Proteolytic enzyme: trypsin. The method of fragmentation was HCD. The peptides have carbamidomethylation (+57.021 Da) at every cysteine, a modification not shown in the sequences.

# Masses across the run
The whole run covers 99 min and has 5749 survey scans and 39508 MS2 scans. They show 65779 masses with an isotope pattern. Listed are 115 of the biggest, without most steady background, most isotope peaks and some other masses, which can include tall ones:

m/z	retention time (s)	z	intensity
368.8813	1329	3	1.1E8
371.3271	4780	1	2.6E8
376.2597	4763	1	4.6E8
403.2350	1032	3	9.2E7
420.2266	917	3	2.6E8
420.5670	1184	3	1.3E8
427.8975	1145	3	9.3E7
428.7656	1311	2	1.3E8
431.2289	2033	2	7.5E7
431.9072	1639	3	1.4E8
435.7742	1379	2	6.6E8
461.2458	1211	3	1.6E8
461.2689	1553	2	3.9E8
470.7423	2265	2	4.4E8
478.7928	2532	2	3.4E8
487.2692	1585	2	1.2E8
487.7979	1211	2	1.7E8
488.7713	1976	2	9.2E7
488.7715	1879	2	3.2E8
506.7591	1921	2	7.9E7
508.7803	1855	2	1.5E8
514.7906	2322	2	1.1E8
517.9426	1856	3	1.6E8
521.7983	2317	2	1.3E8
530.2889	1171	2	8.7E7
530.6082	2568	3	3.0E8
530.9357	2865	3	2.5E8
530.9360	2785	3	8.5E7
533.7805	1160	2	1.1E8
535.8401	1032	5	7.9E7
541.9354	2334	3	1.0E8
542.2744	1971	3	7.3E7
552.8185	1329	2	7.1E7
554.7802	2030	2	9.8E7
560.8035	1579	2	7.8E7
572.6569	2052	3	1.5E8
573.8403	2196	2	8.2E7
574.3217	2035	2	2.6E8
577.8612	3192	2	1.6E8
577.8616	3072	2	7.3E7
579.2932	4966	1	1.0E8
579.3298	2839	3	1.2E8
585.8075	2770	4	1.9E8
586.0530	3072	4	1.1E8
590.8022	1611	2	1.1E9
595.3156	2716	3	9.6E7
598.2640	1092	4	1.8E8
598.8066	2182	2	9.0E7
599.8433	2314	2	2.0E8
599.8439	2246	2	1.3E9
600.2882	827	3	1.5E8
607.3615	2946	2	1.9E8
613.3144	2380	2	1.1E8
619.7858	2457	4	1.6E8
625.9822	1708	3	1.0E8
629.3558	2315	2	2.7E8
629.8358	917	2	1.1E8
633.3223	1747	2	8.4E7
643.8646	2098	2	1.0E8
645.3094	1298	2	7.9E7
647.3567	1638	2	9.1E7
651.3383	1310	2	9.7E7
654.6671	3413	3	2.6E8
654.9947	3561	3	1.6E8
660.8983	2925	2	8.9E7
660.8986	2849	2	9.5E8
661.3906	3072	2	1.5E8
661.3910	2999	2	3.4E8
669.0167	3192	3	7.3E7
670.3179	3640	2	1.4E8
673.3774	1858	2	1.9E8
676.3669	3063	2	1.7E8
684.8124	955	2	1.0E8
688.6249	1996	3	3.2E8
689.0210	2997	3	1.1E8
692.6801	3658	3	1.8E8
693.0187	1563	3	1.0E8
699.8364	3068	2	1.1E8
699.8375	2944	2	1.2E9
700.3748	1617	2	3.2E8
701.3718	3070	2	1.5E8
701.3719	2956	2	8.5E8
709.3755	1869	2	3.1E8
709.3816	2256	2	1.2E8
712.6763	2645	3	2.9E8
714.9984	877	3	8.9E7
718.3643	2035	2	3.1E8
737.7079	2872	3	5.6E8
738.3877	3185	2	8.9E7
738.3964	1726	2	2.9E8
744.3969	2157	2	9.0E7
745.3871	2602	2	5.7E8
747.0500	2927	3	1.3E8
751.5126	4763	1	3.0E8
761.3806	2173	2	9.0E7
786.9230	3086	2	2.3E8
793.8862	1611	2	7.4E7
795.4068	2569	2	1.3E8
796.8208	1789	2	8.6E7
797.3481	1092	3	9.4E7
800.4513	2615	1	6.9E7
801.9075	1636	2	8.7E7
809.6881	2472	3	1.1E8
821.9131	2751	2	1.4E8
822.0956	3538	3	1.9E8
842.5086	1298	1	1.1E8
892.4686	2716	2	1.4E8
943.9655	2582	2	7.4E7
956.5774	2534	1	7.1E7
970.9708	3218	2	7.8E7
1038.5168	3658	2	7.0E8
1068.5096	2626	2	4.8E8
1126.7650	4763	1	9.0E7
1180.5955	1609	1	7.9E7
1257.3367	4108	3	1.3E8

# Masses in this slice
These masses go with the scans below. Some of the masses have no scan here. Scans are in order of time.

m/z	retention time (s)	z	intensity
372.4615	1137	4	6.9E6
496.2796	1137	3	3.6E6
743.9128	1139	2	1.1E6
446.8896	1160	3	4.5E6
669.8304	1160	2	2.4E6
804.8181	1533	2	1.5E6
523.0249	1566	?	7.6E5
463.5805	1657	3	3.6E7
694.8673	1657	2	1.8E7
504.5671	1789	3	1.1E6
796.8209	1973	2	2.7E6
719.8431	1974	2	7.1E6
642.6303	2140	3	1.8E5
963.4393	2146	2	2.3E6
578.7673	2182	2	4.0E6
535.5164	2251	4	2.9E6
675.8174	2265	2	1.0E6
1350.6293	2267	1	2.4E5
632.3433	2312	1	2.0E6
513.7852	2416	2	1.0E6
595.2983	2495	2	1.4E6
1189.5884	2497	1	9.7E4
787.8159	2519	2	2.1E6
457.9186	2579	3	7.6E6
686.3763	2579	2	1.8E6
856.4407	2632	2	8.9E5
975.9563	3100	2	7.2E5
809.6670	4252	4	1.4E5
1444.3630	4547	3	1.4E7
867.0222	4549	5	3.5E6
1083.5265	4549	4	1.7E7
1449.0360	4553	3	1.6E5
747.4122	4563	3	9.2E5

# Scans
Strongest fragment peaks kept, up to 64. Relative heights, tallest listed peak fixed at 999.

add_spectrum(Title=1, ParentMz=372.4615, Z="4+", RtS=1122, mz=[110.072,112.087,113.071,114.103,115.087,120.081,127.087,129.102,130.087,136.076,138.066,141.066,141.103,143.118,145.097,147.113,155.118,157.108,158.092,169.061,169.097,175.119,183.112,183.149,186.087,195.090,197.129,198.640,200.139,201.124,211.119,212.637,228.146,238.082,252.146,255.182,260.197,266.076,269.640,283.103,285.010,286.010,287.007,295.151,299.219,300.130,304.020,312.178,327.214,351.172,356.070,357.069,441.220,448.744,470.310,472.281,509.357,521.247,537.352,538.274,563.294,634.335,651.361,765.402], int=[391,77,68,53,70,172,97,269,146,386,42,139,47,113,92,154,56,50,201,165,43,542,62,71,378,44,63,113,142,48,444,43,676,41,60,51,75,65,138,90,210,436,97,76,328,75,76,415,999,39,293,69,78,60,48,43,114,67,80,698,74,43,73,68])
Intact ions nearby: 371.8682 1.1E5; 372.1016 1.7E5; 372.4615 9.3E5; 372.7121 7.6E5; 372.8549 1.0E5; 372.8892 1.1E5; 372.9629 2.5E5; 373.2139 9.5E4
Assignment: ARVPLNANIPEHR [confident, 99%]
Matched peaks: 110.072 -> imm H, 112.087 -> imm R-NH3, 157.108 -> y1-H2O, 158.092 -> y1-NH3, 175.119 -> y1, 186.087 -> int. NA, 197.129 -> int. VP, 211.119 -> b2-NH3, 212.637 -> b4^2, 228.146 -> b2, 269.640 -> y4^2, 295.151 -> y2-NH3, 299.219 -> a3, 300.130 -> int. NAN, 312.178 -> y2, 327.214 -> b3, 441.220 -> y3, 509.357 -> a5, 521.247 -> y4-NH3, 537.352 -> b5, 538.274 -> y4, 634.335 -> y5-NH3, 651.361 -> y5, 765.402 -> y6

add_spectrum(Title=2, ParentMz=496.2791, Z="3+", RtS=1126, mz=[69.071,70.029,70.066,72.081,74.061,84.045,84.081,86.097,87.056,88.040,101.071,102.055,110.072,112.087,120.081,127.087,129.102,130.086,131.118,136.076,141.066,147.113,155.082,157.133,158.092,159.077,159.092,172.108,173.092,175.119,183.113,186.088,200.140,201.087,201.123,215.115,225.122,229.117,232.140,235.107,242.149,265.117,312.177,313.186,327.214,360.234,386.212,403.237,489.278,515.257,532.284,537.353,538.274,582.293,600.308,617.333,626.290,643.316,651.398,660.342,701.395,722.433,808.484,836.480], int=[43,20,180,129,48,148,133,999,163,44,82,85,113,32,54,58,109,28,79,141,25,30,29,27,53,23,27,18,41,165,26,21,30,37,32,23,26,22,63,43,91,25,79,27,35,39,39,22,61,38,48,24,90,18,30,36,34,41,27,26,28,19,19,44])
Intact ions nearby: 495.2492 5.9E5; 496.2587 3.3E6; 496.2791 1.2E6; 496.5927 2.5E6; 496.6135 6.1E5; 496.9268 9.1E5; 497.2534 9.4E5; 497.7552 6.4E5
Same neutral mass as scan 1, at another charge and at about the same time. Recurring here: scan 1's b3, b5, y1, y2 and y4.
Assignment: ARVPLNANIPEHR [confident, 99%]
Matched peaks: 70.066 -> imm P, 72.081 -> imm V, 84.045 -> imm E-H2O, 86.097 -> imm L/I, 87.056 -> imm N, 102.055 -> imm E, 110.072 -> imm H, 112.087 -> imm R-NH3, 158.092 -> y1-NH3, 175.119 -> y1, 186.088 -> int. NA, 312.177 -> y2, 327.214 -> b3, 532.284 -> y9^2, 537.353 -> b5, 538.274 -> y4, 651.398 -> b6, 722.433 -> b7, 808.484 -> a8, 836.480 -> b8

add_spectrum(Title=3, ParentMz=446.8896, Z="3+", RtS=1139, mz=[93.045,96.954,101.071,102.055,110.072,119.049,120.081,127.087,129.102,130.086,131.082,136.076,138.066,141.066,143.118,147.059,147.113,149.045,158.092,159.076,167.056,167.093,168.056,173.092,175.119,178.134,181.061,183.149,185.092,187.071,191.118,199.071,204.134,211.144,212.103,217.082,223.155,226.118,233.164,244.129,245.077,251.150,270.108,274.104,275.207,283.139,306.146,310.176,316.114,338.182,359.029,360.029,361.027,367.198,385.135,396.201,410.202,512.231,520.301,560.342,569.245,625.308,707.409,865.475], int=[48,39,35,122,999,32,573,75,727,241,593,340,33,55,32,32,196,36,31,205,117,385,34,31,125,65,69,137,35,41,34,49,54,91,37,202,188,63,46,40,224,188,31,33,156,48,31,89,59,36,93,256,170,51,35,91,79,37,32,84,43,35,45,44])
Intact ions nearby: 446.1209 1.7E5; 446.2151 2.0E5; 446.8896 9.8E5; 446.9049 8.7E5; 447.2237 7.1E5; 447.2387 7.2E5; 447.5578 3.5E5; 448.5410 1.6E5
Assignment: SADEASAFIGDKK [confident, 99%]
Matched peaks: 102.055 -> imm E, 120.081 -> imm F, 129.102 -> y1-H2O, 130.086 -> y1-NH3, 131.082 -> a2, 141.066 -> b2-H2O, 147.113 -> y1, 159.076 -> b2, 274.104 -> b3, 275.207 -> y2, 306.146 -> int. SAF, 316.114 -> int. ADE, 385.135 -> b4-H2O, 560.342 -> y5, 707.409 -> y6, 865.475 -> y8

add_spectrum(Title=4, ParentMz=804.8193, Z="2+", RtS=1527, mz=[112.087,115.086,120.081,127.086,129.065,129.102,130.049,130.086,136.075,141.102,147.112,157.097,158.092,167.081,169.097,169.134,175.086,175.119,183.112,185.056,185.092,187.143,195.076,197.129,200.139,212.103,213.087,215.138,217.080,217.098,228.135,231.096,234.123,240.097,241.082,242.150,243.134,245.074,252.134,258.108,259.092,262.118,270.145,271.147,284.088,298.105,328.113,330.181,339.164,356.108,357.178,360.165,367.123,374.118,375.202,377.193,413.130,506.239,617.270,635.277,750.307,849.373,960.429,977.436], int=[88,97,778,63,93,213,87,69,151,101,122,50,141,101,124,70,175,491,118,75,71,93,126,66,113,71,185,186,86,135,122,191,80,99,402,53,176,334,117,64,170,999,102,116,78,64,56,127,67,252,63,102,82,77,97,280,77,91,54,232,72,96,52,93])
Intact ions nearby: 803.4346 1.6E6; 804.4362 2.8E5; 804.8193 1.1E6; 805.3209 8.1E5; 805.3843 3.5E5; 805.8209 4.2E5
Assignment: EEDEEQVDEEW(+15.99)R [fairly confident, 90%]
Matched peaks: 112.087 -> imm R-NH3, 158.092 -> y1-NH3, 175.119 -> y1, 231.096 -> a2, 241.082 -> b2-H2O, 259.092 -> b2, 339.164 -> int. EQV-H2O, 356.108 -> b3-H2O, 357.178 -> int. EQV, 360.165 -> y2-NH3, 374.118 -> b3, 377.193 -> y2, 506.239 -> y3, 617.270 -> y4-H2O, 635.277 -> y4, 750.307 -> y5, 849.373 -> y6, 977.436 -> y7

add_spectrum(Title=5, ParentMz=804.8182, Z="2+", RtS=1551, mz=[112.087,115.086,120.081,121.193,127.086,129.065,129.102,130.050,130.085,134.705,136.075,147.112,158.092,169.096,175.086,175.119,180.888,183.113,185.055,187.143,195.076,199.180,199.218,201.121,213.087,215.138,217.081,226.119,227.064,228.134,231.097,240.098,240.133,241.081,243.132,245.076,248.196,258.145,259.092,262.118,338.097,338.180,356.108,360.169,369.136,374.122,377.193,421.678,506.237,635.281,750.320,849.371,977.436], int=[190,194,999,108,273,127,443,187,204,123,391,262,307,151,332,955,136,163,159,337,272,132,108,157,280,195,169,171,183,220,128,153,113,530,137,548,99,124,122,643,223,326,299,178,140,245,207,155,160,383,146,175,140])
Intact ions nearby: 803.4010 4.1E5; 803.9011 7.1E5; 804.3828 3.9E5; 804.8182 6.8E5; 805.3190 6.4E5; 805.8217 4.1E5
Same precursor as scan 4 and at about the same time. Shared peaks include scan 4's b3, y1, y2, y3, y4, y5, y6 and y7.
Assignment: EEDEEQVDEEW(+15.99)R [fairly confident, 90%]
Matched peaks: 112.087 -> imm R-NH3, 158.092 -> y1-NH3, 175.119 -> y1, 231.097 -> a2, 241.081 -> b2-H2O, 259.092 -> b2, 356.108 -> b3-H2O, 360.169 -> y2-NH3, 374.122 -> b3, 377.193 -> y2, 506.237 -> y3, 635.281 -> y4, 750.320 -> y5, 849.371 -> y6, 977.436 -> y7

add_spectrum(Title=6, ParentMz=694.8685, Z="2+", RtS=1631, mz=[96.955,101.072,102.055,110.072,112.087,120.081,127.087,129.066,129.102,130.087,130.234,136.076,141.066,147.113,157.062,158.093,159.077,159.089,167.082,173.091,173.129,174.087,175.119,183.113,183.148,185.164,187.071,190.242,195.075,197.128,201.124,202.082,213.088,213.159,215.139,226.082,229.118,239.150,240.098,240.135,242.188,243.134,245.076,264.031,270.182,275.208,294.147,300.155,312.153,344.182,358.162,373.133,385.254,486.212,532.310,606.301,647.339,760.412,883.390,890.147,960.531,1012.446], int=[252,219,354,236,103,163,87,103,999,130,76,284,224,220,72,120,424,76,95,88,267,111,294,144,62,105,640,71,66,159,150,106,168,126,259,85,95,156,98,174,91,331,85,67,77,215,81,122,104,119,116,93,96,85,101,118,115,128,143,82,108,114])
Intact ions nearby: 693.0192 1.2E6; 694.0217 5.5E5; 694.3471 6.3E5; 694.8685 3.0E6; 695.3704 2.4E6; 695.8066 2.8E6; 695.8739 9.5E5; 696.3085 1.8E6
Assignment: GELETVLDEQKK [confident, 99%]
Matched peaks: 101.072 -> imm Q, 102.055 -> imm E, 129.102 -> y1-H2O, 130.087 -> y1-NH3, 147.113 -> y1, 159.077 -> a2, 187.071 -> b2, 275.208 -> y2, 300.155 -> b3, 344.182 -> int. LET, 358.162 -> int. LDE, 373.133 -> int. DEQ, 385.254 -> y3-H2O, 532.310 -> y4, 647.339 -> y5, 760.412 -> y6, 960.531 -> y8

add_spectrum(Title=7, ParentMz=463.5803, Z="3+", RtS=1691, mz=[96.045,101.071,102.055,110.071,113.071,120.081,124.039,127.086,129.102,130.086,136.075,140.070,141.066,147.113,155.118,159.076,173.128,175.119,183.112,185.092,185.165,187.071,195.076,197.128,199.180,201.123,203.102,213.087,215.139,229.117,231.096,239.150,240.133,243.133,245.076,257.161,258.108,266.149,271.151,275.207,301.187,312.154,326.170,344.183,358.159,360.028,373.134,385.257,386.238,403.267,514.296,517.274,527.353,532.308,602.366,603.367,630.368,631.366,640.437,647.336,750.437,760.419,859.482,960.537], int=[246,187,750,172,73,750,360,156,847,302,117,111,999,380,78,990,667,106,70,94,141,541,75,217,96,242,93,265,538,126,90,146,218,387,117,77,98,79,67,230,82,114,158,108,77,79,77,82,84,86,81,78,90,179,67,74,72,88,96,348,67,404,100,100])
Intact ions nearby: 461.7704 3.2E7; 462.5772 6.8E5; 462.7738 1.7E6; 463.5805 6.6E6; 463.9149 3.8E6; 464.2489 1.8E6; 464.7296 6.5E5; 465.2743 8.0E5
Same neutral mass as scan 6, at another charge. Recurring here: scan 6's b2, y1, y2, y4, y5, y6 and y8.
Assignment: GELETVLDEQKK [confident, 99%]
Matched peaks: 101.071 -> imm Q, 102.055 -> imm E, 129.102 -> y1-H2O, 130.086 -> y1-NH3, 147.113 -> y1, 159.076 -> a2, 187.071 -> b2, 275.207 -> y2, 326.170 -> int. LET-H2O, 344.183 -> int. LET, 358.159 -> int. LDE, 373.134 -> int. DEQ, 385.257 -> y3-H2O, 386.238 -> y3-NH3, 403.267 -> y3, 514.296 -> y4-H2O, 532.308 -> y4, 647.336 -> y5, 760.419 -> y6, 859.482 -> y7, 960.537 -> y8

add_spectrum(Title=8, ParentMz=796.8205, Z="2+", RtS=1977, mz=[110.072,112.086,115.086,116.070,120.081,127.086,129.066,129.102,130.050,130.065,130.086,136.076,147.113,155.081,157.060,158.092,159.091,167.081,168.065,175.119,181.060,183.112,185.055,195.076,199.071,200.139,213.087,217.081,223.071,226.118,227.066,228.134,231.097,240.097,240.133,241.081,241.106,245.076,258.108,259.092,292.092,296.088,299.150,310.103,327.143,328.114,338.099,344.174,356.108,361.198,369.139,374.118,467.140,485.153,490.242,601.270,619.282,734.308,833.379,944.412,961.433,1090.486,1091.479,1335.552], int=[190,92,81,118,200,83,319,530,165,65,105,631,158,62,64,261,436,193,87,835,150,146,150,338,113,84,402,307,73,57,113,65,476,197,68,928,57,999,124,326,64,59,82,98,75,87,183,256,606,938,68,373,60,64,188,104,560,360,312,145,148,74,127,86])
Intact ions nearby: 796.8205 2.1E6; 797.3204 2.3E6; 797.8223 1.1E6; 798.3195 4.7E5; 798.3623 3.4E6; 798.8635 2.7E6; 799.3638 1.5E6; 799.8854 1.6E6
Against scan 5, the neutral mass is about 16.00 Da lighter. Shared peaks include that scan's b2, b3 and y1. Shifted by that mass: scan 5's y2 to 361.198, y3 to 490.242, y4 to 619.282, y5 to 734.308, y6 to 833.379.
Assignment: EEDEEQVDEEWR [confident, 99%]
Matched peaks: 112.086 -> imm R-NH3, 158.092 -> y1-NH3, 159.091 -> imm W, 175.119 -> y1, 200.139 -> int. QV-CO, 217.081 -> int. ED-CO, 227.066 -> int. ED-H2O, 228.134 -> int. QV, 231.097 -> a2, 240.097 -> int. EQ-H2O, 241.081 -> b2-H2O, 245.076 -> int. ED, 258.108 -> int. EQ, 259.092 -> b2, 344.174 -> y2-NH3, 356.108 -> b3-H2O, 361.198 -> y2, 374.118 -> b3, 485.153 -> b4-H2O, 490.242 -> y3, 601.270 -> y4-H2O, 619.282 -> y4, 734.308 -> y5, 833.379 -> y6, 944.412 -> y7-NH3, 961.433 -> y7, 1090.486 -> y8

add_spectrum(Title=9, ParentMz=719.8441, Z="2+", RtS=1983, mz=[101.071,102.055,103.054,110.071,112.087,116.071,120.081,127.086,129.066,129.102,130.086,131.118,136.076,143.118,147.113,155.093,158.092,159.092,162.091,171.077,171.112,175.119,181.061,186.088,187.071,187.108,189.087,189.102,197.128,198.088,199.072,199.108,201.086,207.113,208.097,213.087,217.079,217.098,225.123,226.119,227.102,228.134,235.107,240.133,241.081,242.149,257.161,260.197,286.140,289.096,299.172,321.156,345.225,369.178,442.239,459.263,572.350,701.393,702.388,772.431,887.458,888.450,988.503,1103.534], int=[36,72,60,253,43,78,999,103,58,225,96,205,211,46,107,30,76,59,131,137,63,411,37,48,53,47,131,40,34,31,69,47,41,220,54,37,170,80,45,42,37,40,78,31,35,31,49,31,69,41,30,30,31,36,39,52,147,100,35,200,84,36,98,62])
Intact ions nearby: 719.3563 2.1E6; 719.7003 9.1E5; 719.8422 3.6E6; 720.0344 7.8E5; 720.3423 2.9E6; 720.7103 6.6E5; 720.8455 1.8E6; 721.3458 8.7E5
Assignment: FSTDTDAELNAVR [confident, 99%]
Matched peaks: 102.055 -> imm E, 112.087 -> imm R-NH3, 120.081 -> imm F, 143.118 -> int. AV-CO, 158.092 -> y1-NH3, 171.077 -> int. ST-H2O, 171.112 -> int. AV, 175.119 -> y1, 186.088 -> int. NA, 187.071 -> int. DA, 189.087 -> int. ST, 199.072 -> int. TD-H2O, 201.086 -> int. AE, 207.113 -> a2, 217.079 -> int. TD, 217.098 -> b2-H2O, 228.134 -> int. LN, 235.107 -> b2, 257.161 -> y2-NH3, 299.172 -> int. LNA, 345.225 -> y3, 442.239 -> y4-NH3, 459.263 -> y4, 572.350 -> y5, 701.393 -> y6, 772.431 -> y7, 887.458 -> y8, 988.503 -> y9, 1103.534 -> y10

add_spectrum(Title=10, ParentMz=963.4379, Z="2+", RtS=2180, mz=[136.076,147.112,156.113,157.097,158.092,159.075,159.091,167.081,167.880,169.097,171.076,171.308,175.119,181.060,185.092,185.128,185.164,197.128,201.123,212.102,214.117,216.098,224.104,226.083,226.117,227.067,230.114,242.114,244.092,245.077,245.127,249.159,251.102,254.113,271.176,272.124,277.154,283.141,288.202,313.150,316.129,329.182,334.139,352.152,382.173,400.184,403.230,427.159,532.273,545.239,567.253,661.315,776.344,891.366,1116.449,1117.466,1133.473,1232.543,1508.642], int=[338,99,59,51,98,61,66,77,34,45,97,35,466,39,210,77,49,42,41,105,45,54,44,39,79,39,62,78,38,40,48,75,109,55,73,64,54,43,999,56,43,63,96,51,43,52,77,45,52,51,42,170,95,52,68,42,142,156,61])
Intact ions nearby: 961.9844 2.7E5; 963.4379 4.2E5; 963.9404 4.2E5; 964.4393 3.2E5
Assignment: AGTTSYLVNQDDEEDLR [confident, 99%]
Matched peaks: 136.076 -> imm Y, 158.092 -> y1-NH3, 159.075 -> int. GT, 175.119 -> y1, 212.102 -> b3-H2O, 214.117 -> int. VN, 216.098 -> int. QD-CO, 227.067 -> int. DE-H2O, 230.114 -> b3, 244.092 -> int. QD, 245.077 -> int. DE, 249.159 -> int. YL-CO, 251.102 -> int. SY, 271.176 -> y2-NH3, 277.154 -> int. YL, 288.202 -> y2, 313.150 -> b4-H2O, 334.139 -> int. TSY-H2O, 352.152 -> int. TSY, 400.184 -> b5-H2O, 403.230 -> y3, 532.273 -> y4, 661.315 -> y5, 776.344 -> y6, 891.366 -> y7, 1116.449 -> y9-NH3, 1133.473 -> y9, 1232.543 -> y10

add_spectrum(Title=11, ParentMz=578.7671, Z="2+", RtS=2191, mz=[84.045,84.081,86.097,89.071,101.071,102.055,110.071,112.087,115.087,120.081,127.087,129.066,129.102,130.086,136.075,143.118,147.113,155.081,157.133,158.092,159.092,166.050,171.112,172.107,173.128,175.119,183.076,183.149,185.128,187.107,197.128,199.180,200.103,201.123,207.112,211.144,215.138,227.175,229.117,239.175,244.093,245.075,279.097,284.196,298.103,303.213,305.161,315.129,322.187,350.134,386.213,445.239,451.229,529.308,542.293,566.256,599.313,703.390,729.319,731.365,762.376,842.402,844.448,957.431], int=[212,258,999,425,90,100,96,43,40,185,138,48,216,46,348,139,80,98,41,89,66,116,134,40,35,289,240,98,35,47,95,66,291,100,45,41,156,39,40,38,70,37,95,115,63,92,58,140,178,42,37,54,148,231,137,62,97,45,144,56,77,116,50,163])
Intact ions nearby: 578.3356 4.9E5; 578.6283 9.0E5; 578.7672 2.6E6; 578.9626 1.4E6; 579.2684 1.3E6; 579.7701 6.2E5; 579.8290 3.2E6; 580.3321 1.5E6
Assignment: AQDIYDEFR [confident, 99%]
Matched peaks: 84.045 -> imm E-H2O, 86.097 -> imm L/I, 101.071 -> imm Q, 102.055 -> imm E, 112.087 -> imm R-NH3, 120.081 -> imm F, 136.075 -> imm Y, 158.092 -> y1-NH3, 172.107 -> a2, 175.119 -> y1, 183.076 -> b2-NH3, 200.103 -> b2, 201.123 -> int. DI-CO, 229.117 -> int. DI, 244.093 -> int. QD, 245.075 -> int. DE, 279.097 -> int. YD, 298.103 -> b3-NH3, 305.161 -> y2-NH3, 315.129 -> b3, 322.187 -> y2, 451.229 -> y3, 566.256 -> y4, 729.319 -> y5, 842.402 -> y6, 957.431 -> y7

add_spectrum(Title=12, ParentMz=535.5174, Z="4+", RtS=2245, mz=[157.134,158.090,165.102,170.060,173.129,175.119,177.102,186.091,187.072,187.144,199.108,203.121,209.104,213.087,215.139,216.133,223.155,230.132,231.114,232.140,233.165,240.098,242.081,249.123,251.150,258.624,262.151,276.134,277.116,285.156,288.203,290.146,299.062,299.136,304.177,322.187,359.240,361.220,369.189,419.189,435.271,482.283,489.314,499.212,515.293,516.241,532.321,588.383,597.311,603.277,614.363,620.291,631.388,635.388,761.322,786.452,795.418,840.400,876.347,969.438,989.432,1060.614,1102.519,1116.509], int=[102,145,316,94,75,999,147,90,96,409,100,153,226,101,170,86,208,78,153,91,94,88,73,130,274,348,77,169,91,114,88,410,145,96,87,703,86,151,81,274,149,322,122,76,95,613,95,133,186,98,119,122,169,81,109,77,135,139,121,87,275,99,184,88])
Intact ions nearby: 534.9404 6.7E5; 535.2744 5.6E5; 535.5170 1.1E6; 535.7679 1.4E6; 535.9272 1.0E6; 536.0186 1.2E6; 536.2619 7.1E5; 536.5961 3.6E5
Assignment: IAHLLDYNDRPDLSPEDR [fairly confident, 90%]
Matched peaks: 157.134 -> a2, 158.090 -> y1-NH3, 175.119 -> y1, 258.624 -> y4^2, 290.146 -> y2, 304.177 -> b3-H2O, 322.187 -> b3, 369.189 -> int. DRP, 419.189 -> y3, 435.271 -> b4, 499.212 -> y4-NH3, 516.241 -> y4, 597.311 -> b10-H2O^2, 603.277 -> y5

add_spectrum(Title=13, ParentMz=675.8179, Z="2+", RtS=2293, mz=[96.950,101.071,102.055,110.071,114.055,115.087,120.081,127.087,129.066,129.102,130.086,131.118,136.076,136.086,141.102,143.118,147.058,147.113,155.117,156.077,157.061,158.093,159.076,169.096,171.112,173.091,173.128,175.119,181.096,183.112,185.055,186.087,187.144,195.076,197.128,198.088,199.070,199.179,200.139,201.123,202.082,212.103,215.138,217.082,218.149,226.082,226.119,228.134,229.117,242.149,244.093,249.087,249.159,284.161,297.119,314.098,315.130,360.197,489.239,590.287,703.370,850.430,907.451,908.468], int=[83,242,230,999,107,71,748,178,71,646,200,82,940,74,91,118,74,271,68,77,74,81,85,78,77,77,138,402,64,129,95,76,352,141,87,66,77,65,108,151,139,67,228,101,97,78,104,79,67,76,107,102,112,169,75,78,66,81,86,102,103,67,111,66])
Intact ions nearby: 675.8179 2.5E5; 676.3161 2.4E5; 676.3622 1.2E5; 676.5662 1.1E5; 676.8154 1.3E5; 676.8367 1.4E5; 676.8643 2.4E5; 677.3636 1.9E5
Assignment: (+42.01)-ASNEGFLTEGQR [confident, 99%]
Matched peaks: 101.071 -> imm Q, 102.055 -> imm E, 114.055 -> b1, 120.081 -> imm F, 158.093 -> y1-NH3, 173.091 -> a2, 175.119 -> y1, 297.119 -> b3-H2O, 315.130 -> b3, 360.197 -> y3, 489.239 -> y4, 590.287 -> y5, 703.370 -> y6, 850.430 -> y7, 907.451 -> y8

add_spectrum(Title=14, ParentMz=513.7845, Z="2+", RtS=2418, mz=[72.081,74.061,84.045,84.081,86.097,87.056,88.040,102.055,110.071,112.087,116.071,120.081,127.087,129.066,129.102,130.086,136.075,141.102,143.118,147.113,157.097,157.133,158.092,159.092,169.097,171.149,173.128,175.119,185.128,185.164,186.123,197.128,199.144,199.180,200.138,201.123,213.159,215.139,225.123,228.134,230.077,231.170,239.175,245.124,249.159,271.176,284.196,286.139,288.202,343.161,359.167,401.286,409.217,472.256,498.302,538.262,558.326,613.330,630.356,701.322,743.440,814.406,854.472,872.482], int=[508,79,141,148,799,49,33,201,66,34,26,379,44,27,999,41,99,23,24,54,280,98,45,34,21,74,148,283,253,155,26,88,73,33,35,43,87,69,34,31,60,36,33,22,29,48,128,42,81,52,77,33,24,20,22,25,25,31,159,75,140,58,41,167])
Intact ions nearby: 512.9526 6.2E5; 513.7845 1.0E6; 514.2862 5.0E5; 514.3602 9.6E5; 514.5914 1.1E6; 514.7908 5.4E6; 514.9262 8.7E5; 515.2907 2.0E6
Assignment: VLIYEFSR [confident, 99%]
Matched peaks: 72.081 -> imm V, 84.045 -> imm E-H2O, 86.097 -> imm L/I, 102.055 -> imm E, 112.087 -> imm R-NH3, 120.081 -> imm F, 136.075 -> imm Y, 158.092 -> y1-NH3, 175.119 -> y1, 185.164 -> a2, 213.159 -> b2, 245.124 -> y2-NH3, 409.217 -> y3, 538.262 -> y4, 701.322 -> y5, 814.406 -> y6

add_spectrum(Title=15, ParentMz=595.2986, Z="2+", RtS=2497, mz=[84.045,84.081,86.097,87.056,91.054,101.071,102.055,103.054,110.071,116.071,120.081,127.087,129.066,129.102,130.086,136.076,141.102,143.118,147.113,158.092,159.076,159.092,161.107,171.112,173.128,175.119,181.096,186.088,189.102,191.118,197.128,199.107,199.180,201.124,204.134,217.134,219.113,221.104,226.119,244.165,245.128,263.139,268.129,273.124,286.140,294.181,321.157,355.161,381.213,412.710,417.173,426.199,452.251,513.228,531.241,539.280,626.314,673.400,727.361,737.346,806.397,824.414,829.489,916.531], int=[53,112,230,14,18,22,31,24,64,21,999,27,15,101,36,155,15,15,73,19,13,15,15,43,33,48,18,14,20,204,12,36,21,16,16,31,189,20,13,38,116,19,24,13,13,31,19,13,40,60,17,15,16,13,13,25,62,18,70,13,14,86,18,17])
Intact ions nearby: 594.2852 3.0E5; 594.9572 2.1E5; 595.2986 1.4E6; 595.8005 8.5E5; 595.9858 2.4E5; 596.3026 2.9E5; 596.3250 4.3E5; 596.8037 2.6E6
Assignment: FAFPTSSASFK [confident, 99%]
Matched peaks: 84.081 -> imm K-NH3, 120.081 -> imm F, 129.102 -> y1-H2O, 130.086 -> y1-NH3, 147.113 -> y1, 159.076 -> int. SA, 171.112 -> int. PT-CO, 181.096 -> int. PT-H2O, 191.118 -> a2, 199.107 -> int. PT, 217.134 -> int. FP-CO, 219.113 -> b2, 245.128 -> int. FP, 268.129 -> int. PTS-H2O, 286.140 -> int. PTS, 294.181 -> y2, 381.213 -> y3, 412.710 -> y8^2, 452.251 -> y4, 531.241 -> int. PTSSAS, 539.280 -> y5, 626.314 -> y6, 727.361 -> y7, 806.397 -> y8-H2O, 824.414 -> y8

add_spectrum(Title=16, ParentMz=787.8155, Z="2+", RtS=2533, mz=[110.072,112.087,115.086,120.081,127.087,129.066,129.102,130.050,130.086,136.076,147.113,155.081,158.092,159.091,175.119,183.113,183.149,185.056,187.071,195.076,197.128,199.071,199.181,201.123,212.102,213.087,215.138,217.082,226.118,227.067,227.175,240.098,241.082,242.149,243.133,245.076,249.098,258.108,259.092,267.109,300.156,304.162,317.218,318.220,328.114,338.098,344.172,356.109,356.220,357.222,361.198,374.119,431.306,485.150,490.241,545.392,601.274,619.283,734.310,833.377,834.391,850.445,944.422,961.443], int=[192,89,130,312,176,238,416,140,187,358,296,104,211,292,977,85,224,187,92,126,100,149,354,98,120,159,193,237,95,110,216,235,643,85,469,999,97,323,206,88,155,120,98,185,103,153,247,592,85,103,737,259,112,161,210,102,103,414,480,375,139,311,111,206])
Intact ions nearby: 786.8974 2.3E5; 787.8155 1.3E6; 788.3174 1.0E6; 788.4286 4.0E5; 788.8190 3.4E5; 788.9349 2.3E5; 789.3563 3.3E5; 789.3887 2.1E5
Assignment: no reliable match

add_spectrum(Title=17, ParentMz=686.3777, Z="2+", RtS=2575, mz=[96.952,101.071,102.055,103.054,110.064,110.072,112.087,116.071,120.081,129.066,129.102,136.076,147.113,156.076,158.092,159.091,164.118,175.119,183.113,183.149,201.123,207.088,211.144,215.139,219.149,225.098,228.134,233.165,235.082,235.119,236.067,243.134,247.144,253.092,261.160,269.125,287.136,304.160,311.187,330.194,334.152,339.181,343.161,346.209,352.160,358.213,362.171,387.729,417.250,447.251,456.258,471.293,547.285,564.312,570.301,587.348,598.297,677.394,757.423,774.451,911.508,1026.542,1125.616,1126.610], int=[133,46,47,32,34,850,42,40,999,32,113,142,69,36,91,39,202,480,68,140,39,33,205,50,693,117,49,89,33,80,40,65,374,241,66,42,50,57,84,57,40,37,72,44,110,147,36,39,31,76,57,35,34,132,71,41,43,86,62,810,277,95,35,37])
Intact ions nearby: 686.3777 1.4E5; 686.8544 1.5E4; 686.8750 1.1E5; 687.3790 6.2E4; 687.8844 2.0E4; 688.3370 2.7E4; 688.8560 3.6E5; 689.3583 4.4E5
Assignment: VFVDHPLFLER [confident, 99%]
Matched peaks: 102.055 -> imm E, 110.072 -> imm H, 112.087 -> imm R-NH3, 120.081 -> imm F, 158.092 -> y1-NH3, 175.119 -> y1, 183.149 -> int. PL-CO, 211.144 -> int. PL, 215.139 -> int. LE-CO, 219.149 -> a2, 225.098 -> int. DH-CO, 233.165 -> int. LF-CO, 235.119 -> int. HP, 243.134 -> int. LE, 247.144 -> b2, 253.092 -> int. DH, 261.160 -> int. LF, 287.136 -> y2-NH3, 304.160 -> y2, 330.194 -> y5-H2O^2, 346.209 -> b3, 352.160 -> int. VDH, 358.213 -> int. PLF, 362.171 -> int. FVD, 387.729 -> y6^2, 447.251 -> y7-H2O^2, 456.258 -> y7^2, 471.293 -> int. PLFL, 547.285 -> y4-NH3, 564.312 -> y4, 570.301 -> a5, 598.297 -> b5, 677.394 -> y5, 757.423 -> y6-NH3, 774.451 -> y6, 911.508 -> y7, 1026.542 -> y8

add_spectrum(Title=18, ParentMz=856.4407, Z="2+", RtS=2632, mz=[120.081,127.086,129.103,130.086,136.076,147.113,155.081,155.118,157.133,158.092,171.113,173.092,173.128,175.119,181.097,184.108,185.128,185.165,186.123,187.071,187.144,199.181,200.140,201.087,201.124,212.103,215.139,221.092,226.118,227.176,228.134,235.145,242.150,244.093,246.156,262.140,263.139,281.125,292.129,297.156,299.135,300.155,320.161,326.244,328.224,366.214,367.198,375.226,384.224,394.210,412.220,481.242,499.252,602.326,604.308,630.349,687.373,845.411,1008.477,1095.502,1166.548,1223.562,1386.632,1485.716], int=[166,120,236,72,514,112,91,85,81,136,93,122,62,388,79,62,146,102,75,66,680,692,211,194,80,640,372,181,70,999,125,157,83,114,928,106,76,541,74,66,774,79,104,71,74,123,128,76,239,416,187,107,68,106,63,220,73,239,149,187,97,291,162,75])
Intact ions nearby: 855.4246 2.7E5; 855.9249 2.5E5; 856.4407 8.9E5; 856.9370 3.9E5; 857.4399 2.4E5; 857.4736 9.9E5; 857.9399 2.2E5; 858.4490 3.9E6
Assignment: ILVYGASYGGELQDAR [fairly confident, 90%]
Matched peaks: 136.076 -> imm Y, 158.092 -> y1-NH3, 175.119 -> y1, 199.181 -> a2, 227.176 -> b2, 244.093 -> int. GGE, 246.156 -> y2, 292.129 -> int. YGA, 300.155 -> int. GEL, 320.161 -> int. VYG, 326.244 -> b3, 602.326 -> y5, 845.411 -> y8, 1008.477 -> y9, 1095.502 -> y10, 1166.548 -> y11, 1223.562 -> y12, 1386.632 -> y13

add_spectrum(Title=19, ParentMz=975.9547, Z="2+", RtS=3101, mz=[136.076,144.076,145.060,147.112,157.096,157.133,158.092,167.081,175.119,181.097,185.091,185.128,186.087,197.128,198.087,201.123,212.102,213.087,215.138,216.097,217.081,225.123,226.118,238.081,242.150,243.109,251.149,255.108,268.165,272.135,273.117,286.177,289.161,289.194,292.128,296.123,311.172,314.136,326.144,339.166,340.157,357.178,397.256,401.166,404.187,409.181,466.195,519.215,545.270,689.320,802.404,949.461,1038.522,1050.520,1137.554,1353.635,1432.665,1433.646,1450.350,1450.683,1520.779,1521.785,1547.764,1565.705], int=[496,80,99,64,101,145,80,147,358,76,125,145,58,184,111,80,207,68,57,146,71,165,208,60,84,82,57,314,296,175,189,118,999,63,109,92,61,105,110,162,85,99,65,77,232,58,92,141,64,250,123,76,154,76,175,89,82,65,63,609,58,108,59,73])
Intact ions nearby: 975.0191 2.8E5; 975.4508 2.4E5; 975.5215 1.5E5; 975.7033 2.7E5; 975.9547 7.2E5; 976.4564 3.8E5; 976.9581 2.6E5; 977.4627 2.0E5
Assignment: GSQLDPSESTFLGLDDNR [confident, 99%]
Matched peaks: 145.060 -> b2, 157.096 -> int. PS-CO, 158.092 -> y1-NH3, 167.081 -> int. PS-H2O, 175.119 -> y1, 185.091 -> int. PS, 198.087 -> int. SQ-H2O, 213.087 -> int. DP, 216.097 -> int. SQ, 217.081 -> int. SE, 242.150 -> int. QL, 255.108 -> b3-H2O, 272.135 -> y2-NH3, 273.117 -> b3, 289.161 -> y2, 296.123 -> int. PSE-H2O, 314.136 -> int. PSE, 357.178 -> int. QLD, 401.166 -> int. PSES, 404.187 -> y3, 519.215 -> y4, 689.320 -> y6, 802.404 -> y7, 1050.520 -> y9, 1137.554 -> y10, 1353.635 -> y12, 1432.665 -> y13-H2O, 1433.646 -> y13-NH3, 1450.683 -> y13, 1565.705 -> y14

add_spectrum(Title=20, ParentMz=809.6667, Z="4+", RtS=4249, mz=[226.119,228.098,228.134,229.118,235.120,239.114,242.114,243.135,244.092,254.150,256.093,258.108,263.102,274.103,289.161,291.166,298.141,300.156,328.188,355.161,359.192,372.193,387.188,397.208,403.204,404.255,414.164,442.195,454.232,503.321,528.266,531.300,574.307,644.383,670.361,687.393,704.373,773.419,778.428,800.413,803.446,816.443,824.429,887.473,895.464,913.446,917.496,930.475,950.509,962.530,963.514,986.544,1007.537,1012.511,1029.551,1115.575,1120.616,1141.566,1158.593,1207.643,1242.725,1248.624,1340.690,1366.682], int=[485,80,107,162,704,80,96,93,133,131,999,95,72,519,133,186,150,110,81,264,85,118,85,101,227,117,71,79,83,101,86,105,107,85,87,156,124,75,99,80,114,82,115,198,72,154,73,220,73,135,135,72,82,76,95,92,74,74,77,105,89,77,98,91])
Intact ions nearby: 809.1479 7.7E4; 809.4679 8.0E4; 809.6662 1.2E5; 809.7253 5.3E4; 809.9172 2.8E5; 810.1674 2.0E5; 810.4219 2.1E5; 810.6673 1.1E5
Assignment: DSAISATPAEVLGHVFGLSPQEVNELK(+43.01)NNR [tentative, 40%]
Matched peaks: 256.093 -> b3-H2O, 274.103 -> b3, 289.161 -> y2, 298.141 -> int. PAE, 300.156 -> int. AEV, 355.161 -> int. PQE, 359.192 -> a4, 387.188 -> b4, 397.208 -> int. PAEV, 403.204 -> y3, 442.195 -> int. SPQE, 454.232 -> int. PQEV, 574.307 -> y4, 670.361 -> y5-NH3, 687.393 -> y5, 816.443 -> y6, 913.446 -> y7-NH3, 930.475 -> y7, 1012.511 -> y17^2, 1029.551 -> y8, 1141.566 -> y9-NH3, 1158.593 -> y9, 1366.682 -> y11-NH3

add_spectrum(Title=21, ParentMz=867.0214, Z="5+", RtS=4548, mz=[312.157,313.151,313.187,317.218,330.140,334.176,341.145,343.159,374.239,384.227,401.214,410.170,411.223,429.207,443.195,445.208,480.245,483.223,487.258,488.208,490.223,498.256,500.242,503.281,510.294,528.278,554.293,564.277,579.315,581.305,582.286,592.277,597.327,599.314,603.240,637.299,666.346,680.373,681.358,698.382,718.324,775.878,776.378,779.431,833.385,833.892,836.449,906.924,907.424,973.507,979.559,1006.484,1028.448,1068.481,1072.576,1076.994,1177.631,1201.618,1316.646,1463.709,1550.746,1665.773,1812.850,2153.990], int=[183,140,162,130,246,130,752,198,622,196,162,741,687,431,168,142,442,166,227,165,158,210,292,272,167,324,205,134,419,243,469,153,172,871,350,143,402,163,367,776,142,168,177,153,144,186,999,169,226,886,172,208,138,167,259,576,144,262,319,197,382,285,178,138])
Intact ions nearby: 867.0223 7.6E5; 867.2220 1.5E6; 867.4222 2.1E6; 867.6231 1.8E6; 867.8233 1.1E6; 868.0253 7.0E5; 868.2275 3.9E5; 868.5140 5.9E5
Assignment: AVSQNVVPALESVFFDLNFTPNEFDSFDEVHGLYEGGIK [confident, 99%]
Matched peaks: 313.151 -> int. TPN, 313.187 -> int. NVV, 317.218 -> y3, 330.140 -> int. SQN, 334.176 -> int. SVF, 341.145 -> int. PNE, 343.159 -> int. DLN, 374.239 -> y4, 401.214 -> y11^3, 410.170 -> int. FFD, 411.223 -> int. PALE, 429.207 -> int. VSQN, 483.223 -> b5-NH3, 487.258 -> y9^2, 498.256 -> int. PALES, 500.242 -> b5, 503.281 -> y5, 528.278 -> y10-NH3^2, 581.305 -> b6-H2O, 582.286 -> b6-NH3, 597.327 -> int. PALESV, 599.314 -> b6, 603.240 -> int. PNEFD, 666.346 -> y6, 680.373 -> b7-H2O, 681.358 -> b7-NH3, 698.382 -> b7, 718.324 -> y19^3, 775.878 -> y14^2, 776.378 -> y14^2 isotope, 779.431 -> y7, 833.385 -> y15^2, 833.892 -> y15^2 isotope, 836.449 -> y8, 906.924 -> y16^2, 907.424 -> y16^2 isotope, 973.507 -> y9, 979.559 -> b10, 1068.481 -> y19-NH3^2, 1072.576 -> y10, 1076.994 -> y19^2, 1201.618 -> y11, 1316.646 -> y12, 1463.709 -> y13, 1550.746 -> y14, 1665.773 -> y15, 1812.850 -> y16

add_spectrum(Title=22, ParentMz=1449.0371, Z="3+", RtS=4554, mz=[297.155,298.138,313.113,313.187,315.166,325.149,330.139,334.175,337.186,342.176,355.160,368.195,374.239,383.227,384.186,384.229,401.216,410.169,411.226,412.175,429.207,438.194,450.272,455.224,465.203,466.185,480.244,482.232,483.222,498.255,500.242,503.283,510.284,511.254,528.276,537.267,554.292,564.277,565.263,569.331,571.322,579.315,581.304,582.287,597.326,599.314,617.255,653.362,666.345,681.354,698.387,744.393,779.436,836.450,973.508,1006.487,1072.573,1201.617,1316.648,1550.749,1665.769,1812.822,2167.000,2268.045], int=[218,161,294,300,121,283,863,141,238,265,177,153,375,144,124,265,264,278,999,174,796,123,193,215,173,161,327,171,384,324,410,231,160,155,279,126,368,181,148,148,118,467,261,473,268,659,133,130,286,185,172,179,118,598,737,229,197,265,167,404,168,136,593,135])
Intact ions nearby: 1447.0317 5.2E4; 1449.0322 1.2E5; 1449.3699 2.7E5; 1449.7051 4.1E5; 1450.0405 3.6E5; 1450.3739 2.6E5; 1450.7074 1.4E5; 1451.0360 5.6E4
Assignment: AVSQNVVPALESVFFDLNFTPNE(+14.02)FDSFDEVHGLYEGGIK [doubtful, 35%]
Matched peaks: 297.155 -> int. VSQ-H2O, 313.187 -> int. NVV, 315.166 -> int. VSQ, 330.139 -> int. SQN, 334.175 -> int. SVF, 342.176 -> int. QNV, 355.160 -> int. PNE(+14.02), 368.195 -> b4-H2O, 374.239 -> y4, 410.169 -> int. FFD, 411.226 -> int. PALE, 429.207 -> int. VSQN, 482.232 -> b5-H2O, 483.222 -> b5-NH3, 498.255 -> int. PALES, 500.242 -> b5, 503.283 -> y5, 528.276 -> y10-NH3^2, 571.322 -> a6, 581.304 -> b6-H2O, 582.287 -> b6-NH3, 597.326 -> int. PALESV, 599.314 -> b6, 617.255 -> int. PNE(+14.02)FD, 666.345 -> y6, 681.354 -> b7-NH3, 698.387 -> b7, 779.436 -> y7, 836.450 -> y8, 973.508 -> y9, 1072.573 -> y10, 1201.617 -> y11, 1316.648 -> y12, 1550.749 -> y14, 1665.769 -> y15, 2167.000 -> y19, 2268.045 -> y20

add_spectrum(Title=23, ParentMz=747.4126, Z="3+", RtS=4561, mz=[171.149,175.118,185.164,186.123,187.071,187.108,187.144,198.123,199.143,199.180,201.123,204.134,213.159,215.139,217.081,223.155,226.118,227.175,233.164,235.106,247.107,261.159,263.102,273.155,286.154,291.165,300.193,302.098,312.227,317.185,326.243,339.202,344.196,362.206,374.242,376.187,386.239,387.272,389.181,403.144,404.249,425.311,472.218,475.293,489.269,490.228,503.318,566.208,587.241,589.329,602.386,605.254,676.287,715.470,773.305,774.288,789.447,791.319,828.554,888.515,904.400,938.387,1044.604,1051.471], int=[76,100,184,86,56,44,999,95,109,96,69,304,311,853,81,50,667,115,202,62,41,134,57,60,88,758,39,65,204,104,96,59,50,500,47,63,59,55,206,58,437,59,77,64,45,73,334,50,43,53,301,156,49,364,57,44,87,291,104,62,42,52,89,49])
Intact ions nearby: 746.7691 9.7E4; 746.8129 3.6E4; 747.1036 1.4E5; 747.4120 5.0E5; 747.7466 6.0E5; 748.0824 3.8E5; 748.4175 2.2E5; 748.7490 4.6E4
Assignment: TLFLPQYTDADFILVVLSGK [tentative, 50%]; TIFLPQYTDADFILVVLSGK [tentative, 50%]
Matched peaks for the first candidate: 171.149 -> int. VV-CO, 185.164 -> int. LV-CO, 186.123 -> y2-H2O, 187.071 -> int. DA, 187.108 -> y2-NH3, 187.144 -> a2, 198.123 -> int. PQ-CO, 199.143 -> int. VV, 199.180 -> int. IL-CO, 201.123 -> int. LS, 204.134 -> y2, 213.159 -> int. LV, 215.139 -> b2, 217.081 -> int. TD, 226.118 -> int. PQ, 227.175 -> int. IL, 233.164 -> int. LF-CO, 235.106 -> int. DF-CO, 261.159 -> int. LF, 263.102 -> int. DF, 273.155 -> y3-H2O, 291.165 -> y3, 300.193 -> int. VLS, 302.098 -> int. DAD, 312.227 -> int. LVV, 326.243 -> int. ILV, 339.202 -> int. LPQ, 344.196 -> b3-H2O, 362.206 -> b3, 374.242 -> int. LFL, 376.187 -> int. DFI, 386.239 -> y4-H2O, 389.181 -> int. PQY, 403.144 -> int. TDAD, 404.249 -> y4, 425.311 -> int. ILVV, 475.293 -> b4, 489.269 -> int. DFIL, 490.228 -> int. PQYT, 503.318 -> y5, 602.386 -> y6, 605.254 -> int. PQYTD, 715.470 -> y7, 828.554 -> y8

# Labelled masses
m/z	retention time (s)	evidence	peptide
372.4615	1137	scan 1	ARVPLNANIPEHR
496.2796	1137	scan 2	ARVPLNANIPEHR
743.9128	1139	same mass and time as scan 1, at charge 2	ARVPLNANIPEHR
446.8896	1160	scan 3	SADEASAFIGDKK
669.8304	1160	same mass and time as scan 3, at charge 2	SADEASAFIGDKK
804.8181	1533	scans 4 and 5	EEDEEQVDEEW(+15.99)R
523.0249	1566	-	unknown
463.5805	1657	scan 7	GELETVLDEQKK
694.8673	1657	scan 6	GELETVLDEQKK
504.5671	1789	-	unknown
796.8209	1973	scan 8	EEDEEQVDEEWR
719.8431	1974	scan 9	FSTDTDAELNAVR
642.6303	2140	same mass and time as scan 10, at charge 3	AGTTSYLVNQDDEEDLR
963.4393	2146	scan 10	AGTTSYLVNQDDEEDLR
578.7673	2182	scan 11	AQDIYDEFR
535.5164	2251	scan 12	IAHLLDYNDRPDLSPEDR
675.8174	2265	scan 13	(+42.01)-ASNEGFLTEGQR
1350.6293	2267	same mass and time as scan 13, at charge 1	(+42.01)-ASNEGFLTEGQR
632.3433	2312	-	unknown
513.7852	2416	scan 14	VLIYEFSR
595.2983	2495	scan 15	FAFPTSSASFK
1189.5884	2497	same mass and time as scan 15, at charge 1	FAFPTSSASFK
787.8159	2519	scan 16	unknown
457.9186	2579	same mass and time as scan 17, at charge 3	VFVDHPLFLER
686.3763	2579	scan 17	VFVDHPLFLER
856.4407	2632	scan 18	ILVYGASYGGELQDAR
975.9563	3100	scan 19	GSQLDPSESTFLGLDDNR
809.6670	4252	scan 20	DSAISATPAEVLGHVFGLSPQEVNELK(+43.01)NNR (only a guess)
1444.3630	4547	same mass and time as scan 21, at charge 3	AVSQNVVPALESVFFDLNFTPNEFDSFDEVHGLYEGGIK
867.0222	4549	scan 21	AVSQNVVPALESVFFDLNFTPNEFDSFDEVHGLYEGGIK
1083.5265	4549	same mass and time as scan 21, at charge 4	AVSQNVVPALESVFFDLNFTPNEFDSFDEVHGLYEGGIK
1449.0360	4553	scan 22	AVSQNVVPALESVFFDLNFTPNE(+14.02)FDSFDEVHGLYEGGIK (only a guess)
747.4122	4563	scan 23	TLFLPQYTDADFILVVLSGK (I or L uncertain)